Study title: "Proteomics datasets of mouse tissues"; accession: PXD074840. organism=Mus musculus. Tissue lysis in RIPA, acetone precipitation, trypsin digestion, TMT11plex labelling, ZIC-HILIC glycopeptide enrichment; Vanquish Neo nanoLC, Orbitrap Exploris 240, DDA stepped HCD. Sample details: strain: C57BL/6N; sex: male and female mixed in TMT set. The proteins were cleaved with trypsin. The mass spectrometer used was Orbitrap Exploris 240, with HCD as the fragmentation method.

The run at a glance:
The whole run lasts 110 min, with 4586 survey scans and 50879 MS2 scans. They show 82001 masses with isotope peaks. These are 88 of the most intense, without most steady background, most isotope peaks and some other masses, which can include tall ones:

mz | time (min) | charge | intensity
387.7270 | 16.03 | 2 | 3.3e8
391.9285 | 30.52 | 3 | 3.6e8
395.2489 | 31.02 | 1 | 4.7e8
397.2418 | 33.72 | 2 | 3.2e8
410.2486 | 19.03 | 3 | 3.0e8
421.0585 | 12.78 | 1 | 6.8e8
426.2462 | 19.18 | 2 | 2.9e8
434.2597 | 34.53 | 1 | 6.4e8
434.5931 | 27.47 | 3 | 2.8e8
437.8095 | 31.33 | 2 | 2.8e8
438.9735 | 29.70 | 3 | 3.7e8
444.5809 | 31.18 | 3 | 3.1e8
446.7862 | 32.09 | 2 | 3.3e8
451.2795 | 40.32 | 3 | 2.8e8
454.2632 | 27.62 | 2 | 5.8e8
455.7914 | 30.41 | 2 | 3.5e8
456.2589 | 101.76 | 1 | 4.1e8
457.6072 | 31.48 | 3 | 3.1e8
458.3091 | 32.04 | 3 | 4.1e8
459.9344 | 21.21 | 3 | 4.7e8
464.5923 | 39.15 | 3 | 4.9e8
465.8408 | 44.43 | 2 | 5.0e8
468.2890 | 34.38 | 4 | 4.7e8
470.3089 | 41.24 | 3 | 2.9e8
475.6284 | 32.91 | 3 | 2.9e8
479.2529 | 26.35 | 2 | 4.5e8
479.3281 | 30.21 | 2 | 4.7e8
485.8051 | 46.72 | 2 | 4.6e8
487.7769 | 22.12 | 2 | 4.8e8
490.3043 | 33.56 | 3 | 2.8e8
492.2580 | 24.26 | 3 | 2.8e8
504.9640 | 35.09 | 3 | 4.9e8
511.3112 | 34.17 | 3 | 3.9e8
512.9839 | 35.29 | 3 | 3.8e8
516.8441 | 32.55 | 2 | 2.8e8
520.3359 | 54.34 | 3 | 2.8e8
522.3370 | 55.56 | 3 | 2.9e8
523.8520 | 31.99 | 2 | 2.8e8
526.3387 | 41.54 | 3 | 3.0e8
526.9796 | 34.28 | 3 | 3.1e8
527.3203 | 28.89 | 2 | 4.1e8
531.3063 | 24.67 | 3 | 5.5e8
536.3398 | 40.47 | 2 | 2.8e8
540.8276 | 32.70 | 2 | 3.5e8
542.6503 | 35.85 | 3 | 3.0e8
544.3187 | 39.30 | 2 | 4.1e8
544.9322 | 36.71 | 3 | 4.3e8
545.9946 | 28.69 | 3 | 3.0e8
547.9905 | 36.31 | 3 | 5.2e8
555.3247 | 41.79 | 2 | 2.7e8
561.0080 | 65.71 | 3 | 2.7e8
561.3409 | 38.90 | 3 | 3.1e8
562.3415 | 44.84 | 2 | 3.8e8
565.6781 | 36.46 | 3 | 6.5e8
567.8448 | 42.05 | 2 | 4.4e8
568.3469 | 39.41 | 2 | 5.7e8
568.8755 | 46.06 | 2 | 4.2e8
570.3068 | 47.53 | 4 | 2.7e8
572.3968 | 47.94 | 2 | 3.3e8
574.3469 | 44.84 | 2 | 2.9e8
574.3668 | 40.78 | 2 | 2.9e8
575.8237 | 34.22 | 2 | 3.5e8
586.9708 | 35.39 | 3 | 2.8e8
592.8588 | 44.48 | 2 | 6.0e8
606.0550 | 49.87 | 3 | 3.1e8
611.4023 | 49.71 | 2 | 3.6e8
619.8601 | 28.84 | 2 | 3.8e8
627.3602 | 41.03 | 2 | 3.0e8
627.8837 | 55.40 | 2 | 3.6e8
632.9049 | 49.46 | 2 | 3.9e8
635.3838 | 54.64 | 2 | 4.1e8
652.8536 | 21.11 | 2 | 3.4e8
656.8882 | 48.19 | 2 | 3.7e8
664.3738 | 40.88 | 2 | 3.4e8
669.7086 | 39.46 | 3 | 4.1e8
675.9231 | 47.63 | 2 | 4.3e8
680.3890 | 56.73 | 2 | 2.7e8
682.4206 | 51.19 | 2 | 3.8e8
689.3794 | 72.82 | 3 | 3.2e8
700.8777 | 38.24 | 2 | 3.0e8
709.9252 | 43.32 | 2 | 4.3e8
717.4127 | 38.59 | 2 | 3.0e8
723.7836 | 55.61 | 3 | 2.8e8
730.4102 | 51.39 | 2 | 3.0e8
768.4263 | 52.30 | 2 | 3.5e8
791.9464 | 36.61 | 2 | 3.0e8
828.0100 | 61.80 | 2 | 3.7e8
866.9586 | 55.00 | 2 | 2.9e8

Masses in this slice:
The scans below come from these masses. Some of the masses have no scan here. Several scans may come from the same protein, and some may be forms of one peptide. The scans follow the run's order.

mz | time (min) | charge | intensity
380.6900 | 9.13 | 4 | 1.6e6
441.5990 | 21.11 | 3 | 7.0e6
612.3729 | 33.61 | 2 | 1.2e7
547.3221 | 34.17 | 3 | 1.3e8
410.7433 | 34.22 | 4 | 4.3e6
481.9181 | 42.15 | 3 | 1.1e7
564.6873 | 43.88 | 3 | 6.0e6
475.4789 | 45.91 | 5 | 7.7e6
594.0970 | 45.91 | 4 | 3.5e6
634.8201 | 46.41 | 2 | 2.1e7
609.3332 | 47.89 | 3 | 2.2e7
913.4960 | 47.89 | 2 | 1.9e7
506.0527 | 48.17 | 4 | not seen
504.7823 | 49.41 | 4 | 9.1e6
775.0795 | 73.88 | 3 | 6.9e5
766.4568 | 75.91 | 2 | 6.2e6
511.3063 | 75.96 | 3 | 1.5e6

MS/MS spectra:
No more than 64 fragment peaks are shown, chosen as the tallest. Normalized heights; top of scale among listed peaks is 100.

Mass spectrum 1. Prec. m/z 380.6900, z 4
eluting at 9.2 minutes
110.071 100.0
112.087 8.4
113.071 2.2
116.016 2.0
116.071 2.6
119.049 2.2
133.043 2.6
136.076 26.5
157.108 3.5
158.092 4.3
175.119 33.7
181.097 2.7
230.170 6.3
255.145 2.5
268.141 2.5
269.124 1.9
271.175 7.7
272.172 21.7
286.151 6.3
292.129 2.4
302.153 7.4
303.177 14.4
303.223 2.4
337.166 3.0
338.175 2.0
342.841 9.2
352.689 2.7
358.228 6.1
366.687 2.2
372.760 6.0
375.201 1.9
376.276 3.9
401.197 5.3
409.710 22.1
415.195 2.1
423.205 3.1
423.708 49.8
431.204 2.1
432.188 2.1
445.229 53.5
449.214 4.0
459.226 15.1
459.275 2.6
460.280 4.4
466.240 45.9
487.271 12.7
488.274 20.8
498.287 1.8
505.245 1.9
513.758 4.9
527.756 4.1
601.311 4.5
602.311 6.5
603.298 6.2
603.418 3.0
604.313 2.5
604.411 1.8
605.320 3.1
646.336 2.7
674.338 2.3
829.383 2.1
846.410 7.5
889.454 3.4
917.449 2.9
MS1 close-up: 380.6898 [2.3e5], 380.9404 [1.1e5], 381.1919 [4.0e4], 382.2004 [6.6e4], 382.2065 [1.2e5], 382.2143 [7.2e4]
Fragment assignments: y1 +R = 175.119, y2 +Q = 303.177, y3 +Y = 466.240, y4 +H = 603.298, y4^2 = 302.153, y5 +A = 674.338, y7^2 +GN = 423.205, b3^2 +(tmt)-REC(cam) = 338.175, b4^2 +G = 366.687, b5 +N = 846.410, b5^2 = 423.708, b6 +A = 917.449, b6^2 = 459.226, b7^2 +H = 527.756, b9^3 +YQ = 449.214, y1-H2O = 157.108, y1-NH3 = 158.092, y2-NH3 = 286.151, b2-NH3 = 498.287, b5-NH3 = 829.383, b5-NH3^2 = 415.195, a6 = 889.454, int. YQ = 292.129, immonium H = 110.071, immonium R-NH3 = 112.087, immonium C(cam) = 133.043, immonium Y = 136.076, cleaved tag = 230.170
Assignment: (tmt)-REC(cam)GNAHYQR
Assignment confidence: very strong
Protein: Peptidyl-prolyl cis-trans isomerase FKBP8 (Fkbp8, O35465)

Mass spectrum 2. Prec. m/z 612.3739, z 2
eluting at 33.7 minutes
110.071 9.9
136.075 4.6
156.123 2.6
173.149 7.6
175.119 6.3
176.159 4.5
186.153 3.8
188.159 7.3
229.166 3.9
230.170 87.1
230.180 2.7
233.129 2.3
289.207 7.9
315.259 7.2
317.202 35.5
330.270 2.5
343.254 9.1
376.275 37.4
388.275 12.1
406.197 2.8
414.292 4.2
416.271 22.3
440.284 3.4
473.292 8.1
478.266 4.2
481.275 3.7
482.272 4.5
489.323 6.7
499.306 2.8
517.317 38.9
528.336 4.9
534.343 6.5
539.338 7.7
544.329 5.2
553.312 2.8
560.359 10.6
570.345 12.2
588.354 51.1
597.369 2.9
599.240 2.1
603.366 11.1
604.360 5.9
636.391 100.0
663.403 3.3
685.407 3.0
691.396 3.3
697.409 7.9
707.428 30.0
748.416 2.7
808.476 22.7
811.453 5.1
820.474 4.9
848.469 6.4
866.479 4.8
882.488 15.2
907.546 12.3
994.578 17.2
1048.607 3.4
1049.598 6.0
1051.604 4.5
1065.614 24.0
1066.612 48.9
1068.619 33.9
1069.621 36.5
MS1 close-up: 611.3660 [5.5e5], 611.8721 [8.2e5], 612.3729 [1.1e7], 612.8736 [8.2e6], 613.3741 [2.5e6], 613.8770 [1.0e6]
Fragment assignments: y1 +K(tmt) = 376.275, y2 +Y = 539.338, y3 +P = 636.391, y4 +A = 707.428, y5 +T = 808.476, y6 +V = 907.546, b1 +(tmt)-S = 317.202, b2 +V = 416.271, b3 +T = 517.317, b4 +A = 588.354, b5 +P = 685.407, b6 +Y = 848.469, b3-H2O = 499.306, b4-H2O = 570.345, a1 = 289.207, a2 = 388.275, a3 = 489.323, a4 = 560.359, a6 = 820.474, prec-H2O^2 = 603.366, immonium Y = 136.075, cleaved tag = 230.170
Assignment: (tmt)-SVTAPYK(tmt)
Assignment confidence: very strong
Protein: Acyl-coenzyme A synthetase ACSM2, mitochondrial (Acsm2, Q8K0L3) (or a close relative)

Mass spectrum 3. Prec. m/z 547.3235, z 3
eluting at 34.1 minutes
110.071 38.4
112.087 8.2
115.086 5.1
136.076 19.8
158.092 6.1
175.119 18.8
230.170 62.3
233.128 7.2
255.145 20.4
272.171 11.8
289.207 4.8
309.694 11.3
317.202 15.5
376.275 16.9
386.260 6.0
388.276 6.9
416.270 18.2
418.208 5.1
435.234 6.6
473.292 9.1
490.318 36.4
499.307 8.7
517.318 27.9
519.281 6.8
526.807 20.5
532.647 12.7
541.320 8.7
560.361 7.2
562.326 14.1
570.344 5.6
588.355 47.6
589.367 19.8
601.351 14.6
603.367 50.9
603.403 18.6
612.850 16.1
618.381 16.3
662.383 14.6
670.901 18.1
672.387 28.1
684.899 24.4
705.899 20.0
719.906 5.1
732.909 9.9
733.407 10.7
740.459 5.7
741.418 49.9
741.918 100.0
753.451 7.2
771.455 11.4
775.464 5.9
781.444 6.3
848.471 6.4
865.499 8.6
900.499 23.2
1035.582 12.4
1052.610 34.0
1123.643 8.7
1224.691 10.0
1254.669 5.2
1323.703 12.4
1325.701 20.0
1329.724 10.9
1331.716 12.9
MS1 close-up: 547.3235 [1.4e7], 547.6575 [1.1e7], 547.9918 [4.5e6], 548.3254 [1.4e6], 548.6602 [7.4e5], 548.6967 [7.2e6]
Compared with scan 2, this peptide measures about 416.22 Da heavier. The peaks in common include scan 2's b1, b2, b3, b4 and b6. Shifted by that mass: scan 2's y3 to 1052.610 (y6 here), y4 to 1123.643 (y7 here), y5 to 1224.691 (y8 here).
Fragment assignments: y1 +R = 175.119, y2 +P = 272.171, y3 +Y = 435.234, y6 +PYK(tmt) = 1052.610, y6^2 = 526.807, y7 +A = 1123.643, y7^2 = 562.326, y8 +T = 1224.691, y8^2 = 612.850, y9^2 +V = 662.383, b1 +(tmt)-S = 317.202, b2 +V = 416.270, b3 +T = 517.318, b4 +A = 588.355, b6 +PY = 848.471, b7^2 +K(tmt) = 603.367, b8^2 +Y = 684.899, y1-NH3 = 158.092, y2-NH3 = 255.145, y3-NH3 = 418.208, y4-NH3 = 775.464, y6-NH3 = 1035.582, b3-H2O = 499.307, b4-H2O = 570.344, a1 = 289.207, a2 = 388.276, a4 = 560.361, prec-H2O^3 = 541.320, int. PYK(tmt) = 618.381, int. PYK(tmt)Y = 781.444, immonium R-NH3 = 112.087, immonium Y = 136.076, cleaved tag = 230.170
Assignment: (tmt)-SVTAPYK(tmt)YPR
Assignment confidence: very strong
Protein: Acyl-coenzyme A synthetase ACSM2, mitochondrial (Acsm2, Q8K0L3) (or a close relative)

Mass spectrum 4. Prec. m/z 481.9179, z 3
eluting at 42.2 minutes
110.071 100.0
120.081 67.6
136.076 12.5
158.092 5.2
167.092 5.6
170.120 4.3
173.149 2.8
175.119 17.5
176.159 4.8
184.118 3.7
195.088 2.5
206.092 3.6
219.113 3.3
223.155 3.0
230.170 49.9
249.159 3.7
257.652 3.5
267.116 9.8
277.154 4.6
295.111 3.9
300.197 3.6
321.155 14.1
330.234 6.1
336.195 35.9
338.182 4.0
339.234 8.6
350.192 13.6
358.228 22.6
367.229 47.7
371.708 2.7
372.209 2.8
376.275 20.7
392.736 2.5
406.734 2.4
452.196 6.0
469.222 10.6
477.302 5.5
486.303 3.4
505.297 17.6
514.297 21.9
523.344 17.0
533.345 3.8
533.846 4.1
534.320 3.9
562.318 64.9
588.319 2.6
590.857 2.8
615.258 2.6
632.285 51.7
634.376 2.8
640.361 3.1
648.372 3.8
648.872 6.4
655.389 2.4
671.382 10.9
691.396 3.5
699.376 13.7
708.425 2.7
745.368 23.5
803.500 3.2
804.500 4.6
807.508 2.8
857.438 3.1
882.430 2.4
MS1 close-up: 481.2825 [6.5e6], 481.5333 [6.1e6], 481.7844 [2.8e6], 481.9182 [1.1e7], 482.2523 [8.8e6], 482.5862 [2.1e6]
Fragment assignments: y1 +R = 175.119, y2 +Y = 338.182, y3 +M = 469.222, y4 +Y = 632.285, y5 +I = 745.368, y6 +H = 882.430, b1 +(tmt)-Q = 358.228, b2 +F = 505.297, b3 +G = 562.318, b4 +H = 699.376, b4^2 = 350.192, b5^2 +I = 406.734, y1-NH3 = 158.092, y2-NH3 = 321.155, y3-NH3 = 452.196, y4-NH3 = 615.258, a1 = 330.234, a2 = 477.302, a3 = 534.320, a4 = 671.382, int. GH-CO = 167.092, int. GH = 195.088, int. IY-CO = 249.159, int. YM-CO = 267.116, int. IY = 277.154, int. YM = 295.111, immonium H = 110.071, immonium F = 120.081, immonium Y = 136.076, cleaved tag = 230.170
Assignment: (tmt)-QFGHIYMYR
Assignment confidence: very strong
Protein: Urocanate hydratase (Uroc1, Q8VC12)

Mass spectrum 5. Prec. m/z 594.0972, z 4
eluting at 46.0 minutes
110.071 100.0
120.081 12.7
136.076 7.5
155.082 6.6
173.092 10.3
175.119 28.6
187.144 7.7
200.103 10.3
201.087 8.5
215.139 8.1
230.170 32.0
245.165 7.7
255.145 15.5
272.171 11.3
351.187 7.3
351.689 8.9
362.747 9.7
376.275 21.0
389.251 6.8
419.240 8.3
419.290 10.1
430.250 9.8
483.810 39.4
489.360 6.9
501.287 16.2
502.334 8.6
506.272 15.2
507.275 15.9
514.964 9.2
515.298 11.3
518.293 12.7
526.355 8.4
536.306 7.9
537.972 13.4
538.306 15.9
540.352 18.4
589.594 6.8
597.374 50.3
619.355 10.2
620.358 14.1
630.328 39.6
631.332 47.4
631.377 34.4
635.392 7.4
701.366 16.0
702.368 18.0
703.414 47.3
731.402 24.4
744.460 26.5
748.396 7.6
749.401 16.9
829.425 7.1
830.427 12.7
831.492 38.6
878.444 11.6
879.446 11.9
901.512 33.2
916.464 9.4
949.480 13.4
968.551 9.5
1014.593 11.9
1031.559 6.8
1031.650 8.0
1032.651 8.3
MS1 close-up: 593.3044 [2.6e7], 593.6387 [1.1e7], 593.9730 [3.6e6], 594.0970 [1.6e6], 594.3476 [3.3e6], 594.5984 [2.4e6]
Fragment assignments: y1 +R = 175.119, y3 +TL = 389.251, y4 +E = 518.293, y5 +I = 631.377, y6 +I = 744.460, y7 +S = 831.492, y8 +H = 968.551, b2^2 +(tmt)-K(tmt)H = 362.747, b3^2 +L = 419.290, b4^2 +E = 483.810, b5^2 +I = 540.352, b6^2 +N = 597.374, b8^2 +PD = 703.414, b9^3 +H = 514.964, prec-H2O^4 = 589.594, int. TL-CO = 187.144, int. TL = 215.139, immonium H = 110.071, cleaved tag = 230.170, b9^3 isotope = 515.298
Assignment: (tmt)-K(tmt)HLEINPDHSIIETLR
Assignment confidence: very strong
Protein: Heat shock protein HSP 90-alpha (Hsp90aa1, P07901)
Apparently also in the isolation window: (tmt)-AEAEAQAEELSFPR [z=3] - y2 = 272.171, y3 = 419.240, b2 = 430.250, b3 = 501.287, y4 = 506.272, y5 = 619.355, b4 = 630.328, b5 = 701.366, y6 = 748.396, b6 = 829.425

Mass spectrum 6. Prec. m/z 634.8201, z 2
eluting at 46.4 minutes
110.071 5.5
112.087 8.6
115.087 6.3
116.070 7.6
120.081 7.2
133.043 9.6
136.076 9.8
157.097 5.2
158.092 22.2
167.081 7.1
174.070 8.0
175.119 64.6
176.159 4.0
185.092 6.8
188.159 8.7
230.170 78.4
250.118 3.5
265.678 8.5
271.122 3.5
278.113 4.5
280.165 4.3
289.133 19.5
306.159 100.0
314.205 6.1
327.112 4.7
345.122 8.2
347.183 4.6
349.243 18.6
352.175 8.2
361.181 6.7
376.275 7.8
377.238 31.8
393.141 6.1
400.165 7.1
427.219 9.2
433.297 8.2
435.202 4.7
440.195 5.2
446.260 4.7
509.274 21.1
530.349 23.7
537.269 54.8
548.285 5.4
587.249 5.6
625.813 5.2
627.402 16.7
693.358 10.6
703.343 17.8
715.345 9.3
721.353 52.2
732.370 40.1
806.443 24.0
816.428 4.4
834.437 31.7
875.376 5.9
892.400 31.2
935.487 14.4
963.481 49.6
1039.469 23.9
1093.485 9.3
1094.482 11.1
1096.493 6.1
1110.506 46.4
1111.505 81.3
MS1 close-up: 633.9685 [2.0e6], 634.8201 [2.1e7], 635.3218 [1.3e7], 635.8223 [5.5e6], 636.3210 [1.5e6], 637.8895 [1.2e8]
Fragment assignments: y1 +R = 175.119, y2 +M = 306.159, y3 +E = 435.202, y4 +I = 548.285, y6 +PS = 732.370, y7 +C(cam) = 892.400, b1 +(tmt)-F = 377.238, b2 +C(cam) = 537.269, b4 +PS = 721.353, b5 +I = 834.437, b6 +E = 963.481, y1-NH3 = 158.092, y2-NH3 = 289.133, y6-NH3 = 715.345, y7-NH3 = 875.376, b4-H2O = 703.343, b5-H2O = 816.428, a1 = 349.243, a2 = 509.274, a4 = 693.358, a5 = 806.443, a6 = 935.487, prec-H2O^2 = 625.813, int. PS-CO = 157.097, int. PS-H2O = 167.081, int. PS = 185.092, int. C(cam)PS-H2O = 327.112, int. C(cam)PS = 345.122, int. PSIE = 427.219, immonium R-NH3 = 112.087, immonium F = 120.081, immonium C(cam) = 133.043, cleaved tag = 230.170
Assignment: (tmt)-FC(cam)PSIEMR
Assignment confidence: very strong
Protein: Urocanate hydratase (Uroc1, Q8VC12)

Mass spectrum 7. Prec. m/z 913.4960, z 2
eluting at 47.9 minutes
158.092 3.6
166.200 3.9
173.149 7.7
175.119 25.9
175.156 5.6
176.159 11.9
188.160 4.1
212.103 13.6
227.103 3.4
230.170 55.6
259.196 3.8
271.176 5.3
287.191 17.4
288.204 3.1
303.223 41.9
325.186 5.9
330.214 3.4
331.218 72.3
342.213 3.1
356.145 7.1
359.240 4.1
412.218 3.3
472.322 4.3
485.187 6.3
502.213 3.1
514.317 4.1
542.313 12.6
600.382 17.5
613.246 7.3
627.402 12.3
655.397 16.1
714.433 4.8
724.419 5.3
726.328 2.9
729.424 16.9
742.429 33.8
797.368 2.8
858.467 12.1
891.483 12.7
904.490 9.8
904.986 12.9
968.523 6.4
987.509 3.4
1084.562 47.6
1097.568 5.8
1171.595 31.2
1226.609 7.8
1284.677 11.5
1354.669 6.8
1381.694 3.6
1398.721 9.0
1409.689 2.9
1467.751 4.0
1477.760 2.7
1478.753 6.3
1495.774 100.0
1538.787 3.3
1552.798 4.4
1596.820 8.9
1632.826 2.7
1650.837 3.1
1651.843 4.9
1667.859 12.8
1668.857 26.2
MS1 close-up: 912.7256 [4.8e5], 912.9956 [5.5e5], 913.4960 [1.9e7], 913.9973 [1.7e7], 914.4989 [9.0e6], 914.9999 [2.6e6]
Fragment assignments: y1 +R = 175.119, y2 +L = 288.204, y3 +A = 359.240, y4 +L = 472.322, y5 +Q = 600.382, y6 +E = 729.424, y7 +E = 858.467, y8 +E = 987.509, y9 +P = 1084.562, y10 +S = 1171.595, y11 +L = 1284.677, y12 +N = 1398.721, y13 +P = 1495.774, b1 +(tmt)-T = 331.218, b3 +PN = 542.313, b4 +L = 655.397, b5 +S = 742.429, b7 +PE = 968.523, b8 +E = 1097.568, b9 +E = 1226.609, b10 +Q = 1354.669, b11 +L = 1467.751, b12 +A = 1538.787, y1-NH3 = 158.092, y2-NH3 = 271.176, y3-NH3 = 342.213, y12-NH3 = 1381.694, y13-H2O = 1477.760, y13-NH3 = 1478.753, b5-H2O = 724.419, a1 = 303.223, a3 = 514.317, a4 = 627.402, a5 = 714.433, prec-H2O^2 = 904.490, prec-NH3^2 = 904.986, int. PN = 212.103, int. PE = 227.103, int. PNL = 325.186, int. PEE = 356.145, int. PNLS = 412.218, int. PEEE = 485.187, int. PEEEQ = 613.246, int. PEEEQL = 726.328, cleaved tag = 230.170
Assignment: (tmt)-TPNLSPEEEQLALR
Assignment confidence: very strong
Protein: Urocanate hydratase (Uroc1, Q8VC12)

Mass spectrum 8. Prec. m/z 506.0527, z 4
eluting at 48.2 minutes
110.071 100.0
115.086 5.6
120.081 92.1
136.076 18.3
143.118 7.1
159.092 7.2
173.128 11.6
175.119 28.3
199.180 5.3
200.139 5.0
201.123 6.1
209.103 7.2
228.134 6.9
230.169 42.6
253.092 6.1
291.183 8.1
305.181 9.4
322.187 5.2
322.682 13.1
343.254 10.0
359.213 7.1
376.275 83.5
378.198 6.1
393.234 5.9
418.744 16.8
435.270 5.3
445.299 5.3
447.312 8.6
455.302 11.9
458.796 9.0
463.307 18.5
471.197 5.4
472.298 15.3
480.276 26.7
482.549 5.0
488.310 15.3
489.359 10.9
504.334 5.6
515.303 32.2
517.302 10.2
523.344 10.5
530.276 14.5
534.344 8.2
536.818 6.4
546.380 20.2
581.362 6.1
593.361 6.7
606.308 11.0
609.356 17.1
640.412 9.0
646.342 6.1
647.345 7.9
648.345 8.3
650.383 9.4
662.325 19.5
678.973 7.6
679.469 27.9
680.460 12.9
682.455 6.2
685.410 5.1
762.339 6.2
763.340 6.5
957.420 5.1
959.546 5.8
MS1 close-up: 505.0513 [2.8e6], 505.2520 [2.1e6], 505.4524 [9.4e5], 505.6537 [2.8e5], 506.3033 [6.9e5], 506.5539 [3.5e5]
Fragment assignments: y1 +R = 175.119, y6 = 959.546, y6^2 = 480.276, y7^2 +I = 536.818, y8^2 +L = 593.361, y9^2 +N = 650.383, y11^3 +HI = 517.302, b1 +(tmt)-E = 359.213, b2 +L = 472.298, b3 +H = 609.356, b3^2 = 305.181, b5^2 +IN = 418.744, a3 = 581.362, immonium H = 110.071, cleaved tag = 230.169
Assignment: (tmt)-ELHINLIPSK(tmt)QDR
Assignment confidence: very strong
Protein: Heat shock protein HSP 90-alpha (Hsp90aa1, P07901)

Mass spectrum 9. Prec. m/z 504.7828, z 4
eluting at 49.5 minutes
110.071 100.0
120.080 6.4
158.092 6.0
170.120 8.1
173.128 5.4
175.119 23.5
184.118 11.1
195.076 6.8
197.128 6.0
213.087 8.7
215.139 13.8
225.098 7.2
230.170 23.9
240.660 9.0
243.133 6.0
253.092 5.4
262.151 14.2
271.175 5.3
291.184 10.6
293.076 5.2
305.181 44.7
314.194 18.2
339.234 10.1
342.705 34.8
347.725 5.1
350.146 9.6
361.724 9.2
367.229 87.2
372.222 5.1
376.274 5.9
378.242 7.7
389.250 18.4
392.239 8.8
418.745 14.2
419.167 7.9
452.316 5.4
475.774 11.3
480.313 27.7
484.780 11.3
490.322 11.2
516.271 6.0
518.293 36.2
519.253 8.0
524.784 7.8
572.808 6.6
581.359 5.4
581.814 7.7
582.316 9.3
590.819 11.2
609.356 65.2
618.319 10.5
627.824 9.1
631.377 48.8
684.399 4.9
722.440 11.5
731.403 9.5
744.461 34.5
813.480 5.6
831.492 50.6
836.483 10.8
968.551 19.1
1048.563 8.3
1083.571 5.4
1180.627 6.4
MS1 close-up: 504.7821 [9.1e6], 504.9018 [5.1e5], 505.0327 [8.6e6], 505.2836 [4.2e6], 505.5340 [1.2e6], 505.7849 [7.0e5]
Compared with scan 5, this peptide measures about 357.26 Da lighter. Shared peaks include scan 5's y1, y3, y4, y5, y6, y7 and y8. Moved by the same mass, divided by the ion's charge: that scan's b2^2 to 184.118 (b1^2 here), b3^2 to 240.660 (b2^2 here), b4^2 to 305.181 (b3^2 here), b5^2 to 361.724 (b4^2 here), b6^2 to 418.745 (b5^2 here).
Fragment assignments: y1 +R = 175.119, y3 +TL = 389.250, y4 +E = 518.293, y5 +I = 631.377, y6 +I = 744.461, y7 +S = 831.492, y8 +H = 968.551, y8^2 = 484.780, y9 +D = 1083.571, y10 +P = 1180.627, y10^2 = 590.819, b1 +(tmt)-H = 367.229, b1^2 = 184.118, b2 +L = 480.313, b2^2 = 240.660, b3 +E = 609.356, b3^2 = 305.181, b4 +I = 722.440, b4^2 = 361.724, b5 +N = 836.483, b5^2 = 418.745, b7 +PD = 1048.563, b7^2 = 524.784, y1-NH3 = 158.092, y2-NH3 = 271.175, y3-NH3 = 372.222, y7-H2O = 813.480, y8-H2O^2 = 475.774, y10-H2O^2 = 581.814, b7-NH3^2 = 516.271, b9-H2O^2 = 627.824, a1 = 339.234, a2 = 452.316, a3 = 581.359, int. TL-H2O = 197.128, int. PD = 213.087, int. TL = 215.139, int. HS = 225.098, int. LE = 243.133, int. DH = 253.092, int. PDH = 350.146, immonium H = 110.071, cleaved tag = 230.170, y10-H2O^2 isotope = 582.316
Assignment: (tmt)-HLEINPDHSIIETLR
Assignment confidence: very strong
Protein: Heat shock protein HSP 90-alpha (Hsp90aa1, P07901)
Apparently also in the isolation window: (tmt)-FLHGVIVAADSR [z=3] - y2 = 262.151, b2 = 490.322, y5 = 519.253, y6 = 618.319, b4 = 684.399, y7 = 731.403

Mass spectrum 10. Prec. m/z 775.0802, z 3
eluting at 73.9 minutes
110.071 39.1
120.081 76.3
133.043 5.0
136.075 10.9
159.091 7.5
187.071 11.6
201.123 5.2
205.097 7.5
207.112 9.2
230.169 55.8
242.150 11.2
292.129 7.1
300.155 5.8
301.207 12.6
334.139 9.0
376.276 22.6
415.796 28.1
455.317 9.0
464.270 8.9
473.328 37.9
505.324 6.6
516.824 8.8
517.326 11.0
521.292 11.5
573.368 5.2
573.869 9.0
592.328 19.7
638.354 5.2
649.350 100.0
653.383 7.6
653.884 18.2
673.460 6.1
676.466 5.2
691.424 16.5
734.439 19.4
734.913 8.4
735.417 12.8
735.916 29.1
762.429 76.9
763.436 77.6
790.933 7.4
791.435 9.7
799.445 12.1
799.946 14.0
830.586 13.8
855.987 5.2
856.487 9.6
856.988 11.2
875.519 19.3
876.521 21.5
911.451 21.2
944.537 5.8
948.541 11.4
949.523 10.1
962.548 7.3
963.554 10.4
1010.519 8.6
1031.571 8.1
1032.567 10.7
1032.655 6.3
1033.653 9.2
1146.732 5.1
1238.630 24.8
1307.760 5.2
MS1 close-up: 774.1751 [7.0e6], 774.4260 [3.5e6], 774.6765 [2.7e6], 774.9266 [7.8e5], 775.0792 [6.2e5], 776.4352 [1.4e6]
Fragment assignments: y1 +K(tmt) = 376.276, y2 +E = 505.324, y4 +SV = 691.424, y6 +WA = 948.541, b3 +(tmt)-FNF = 638.354, b6 +ASD = 911.451, b7 +V = 1010.519, b9 +ID = 1238.630, immonium H = 110.071, immonium F = 120.081, immonium W = 159.091, cleaved tag = 230.169
Assignment: (tmt)-FNFASDVIDHWASVEK(tmt)
Assignment confidence: strong
Protein: Acyl-coenzyme A synthetase ACSM2, mitochondrial (Acsm2, Q8K0L3)
Apparently also in the isolation window: (tmt)-AYGAGLLSSFGELQYC(cam)LSDK(tmt)PK(tmt) [z=4] - b2 = 464.270, y2 = 473.328, b3 = 521.292, b4 = 592.328, b5 = 649.350, y3 = 830.586, b7 = 875.519, y5 = 1032.655

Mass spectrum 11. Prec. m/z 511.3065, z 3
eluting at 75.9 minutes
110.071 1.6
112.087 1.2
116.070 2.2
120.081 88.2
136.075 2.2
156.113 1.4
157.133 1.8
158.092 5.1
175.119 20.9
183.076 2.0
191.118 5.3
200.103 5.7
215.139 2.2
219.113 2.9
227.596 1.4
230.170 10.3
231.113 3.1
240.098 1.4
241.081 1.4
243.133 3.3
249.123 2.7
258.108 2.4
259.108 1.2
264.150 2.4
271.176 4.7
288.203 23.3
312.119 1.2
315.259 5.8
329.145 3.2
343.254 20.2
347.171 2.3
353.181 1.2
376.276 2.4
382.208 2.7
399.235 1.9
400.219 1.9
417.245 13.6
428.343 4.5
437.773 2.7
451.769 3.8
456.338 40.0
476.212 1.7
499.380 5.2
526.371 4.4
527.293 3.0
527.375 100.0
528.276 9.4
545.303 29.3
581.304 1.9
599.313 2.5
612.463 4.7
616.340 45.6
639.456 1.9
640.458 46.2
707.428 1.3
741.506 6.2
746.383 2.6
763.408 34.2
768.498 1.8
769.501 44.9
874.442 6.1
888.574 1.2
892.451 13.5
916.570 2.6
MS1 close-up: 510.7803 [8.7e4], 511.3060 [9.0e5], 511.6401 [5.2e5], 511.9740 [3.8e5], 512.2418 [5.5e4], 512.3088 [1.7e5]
Fragment assignments: y1 +R = 175.119, y2 +L = 288.203, y3 +E = 417.245, y4 +Q = 545.303, y5 +A = 616.340, y6 +F = 763.408, y6^2 = 382.208, y7 +E = 892.451, b1 +(tmt)-L = 343.254, b2 +L = 456.338, b3 +A = 527.375, b4 +L = 640.458, b5 +E = 769.501, b6 +F = 916.570, y1-NH3 = 158.092, y2-NH3 = 271.176, y3-H2O = 399.235, y3-NH3 = 400.219, y4-H2O = 527.293, y4-NH3 = 528.276, y4-H2O^2 = 264.150, y5-NH3 = 599.313, y6-NH3 = 746.383, y7-H2O = 874.442, a1 = 315.259, a2 = 428.343, a3 = 499.380, a4 = 612.463, a5 = 741.506, a6 = 888.574, int. FA-CO = 191.118, int. AQ = 200.103, int. LE-CO = 215.139, int. FA = 219.113, int. QE-H2O = 240.098, int. LE = 243.133, int. QE = 258.108, int. AQE = 329.145, int. FAQ = 347.171, int. EFAQ = 476.212, immonium R-NH3 = 112.087, immonium F = 120.081, cleaved tag = 230.170
Assignment: (tmt)-LLALEFAQELR
Assignment confidence: very strong
Protein: Urocanate hydratase (Uroc1, Q8VC12)

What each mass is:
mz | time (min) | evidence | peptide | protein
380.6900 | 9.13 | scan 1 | (tmt)-REC(cam)GNAHYQR | Fkbp8
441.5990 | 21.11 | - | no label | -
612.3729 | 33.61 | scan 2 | (tmt)-SVTAPYK(tmt) | Acsm2 (or a close relative)
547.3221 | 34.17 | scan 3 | (tmt)-SVTAPYK(tmt)YPR | Acsm2 (or a close relative)
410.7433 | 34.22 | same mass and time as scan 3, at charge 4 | (tmt)-SVTAPYK(tmt)YPR | Acsm2 (or a close relative)
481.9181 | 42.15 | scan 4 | (tmt)-QFGHIYMYR | Uroc1
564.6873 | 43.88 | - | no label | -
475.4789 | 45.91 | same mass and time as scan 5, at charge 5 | (tmt)-K(tmt)HLEINPDHSIIETLR | Hsp90aa1
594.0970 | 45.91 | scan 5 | (tmt)-K(tmt)HLEINPDHSIIETLR | Hsp90aa1
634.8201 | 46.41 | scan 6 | (tmt)-FC(cam)PSIEMR | Uroc1
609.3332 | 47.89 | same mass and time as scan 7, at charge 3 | (tmt)-TPNLSPEEEQLALR | Uroc1
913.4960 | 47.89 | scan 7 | (tmt)-TPNLSPEEEQLALR | Uroc1
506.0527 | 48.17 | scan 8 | (tmt)-ELHINLIPSK(tmt)QDR | Hsp90aa1
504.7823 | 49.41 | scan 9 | (tmt)-HLEINPDHSIIETLR | Hsp90aa1
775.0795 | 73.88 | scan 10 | (tmt)-FNFASDVIDHWASVEK(tmt) | Acsm2
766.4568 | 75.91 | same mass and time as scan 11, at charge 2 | (tmt)-LLALEFAQELR | Uroc1
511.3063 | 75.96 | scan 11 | (tmt)-LLALEFAQELR | Uroc1

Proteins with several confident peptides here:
- Scans 2, 3 and 10: 3 peptides of Acyl-coenzyme A synthetase ACSM2, mitochondrial (Acsm2, Q8K0L3). These scans cover residues 44-59 and 534-543 of its 575 residues. 2 of the peptides could also come from a close relative.
- Scans 4, 6, 7 and 11: 4 peptides of Urocanate hydratase (Uroc1, Q8VC12). These scans cover residues 33-46 and 59-86 of its 676 residues.
- Scans 5, 8 and 9: 3 peptides of Heat shock protein HSP 90-alpha (Hsp90aa1, P07901). These scans cover residues 75-87 and 633-648 of its 733 residues.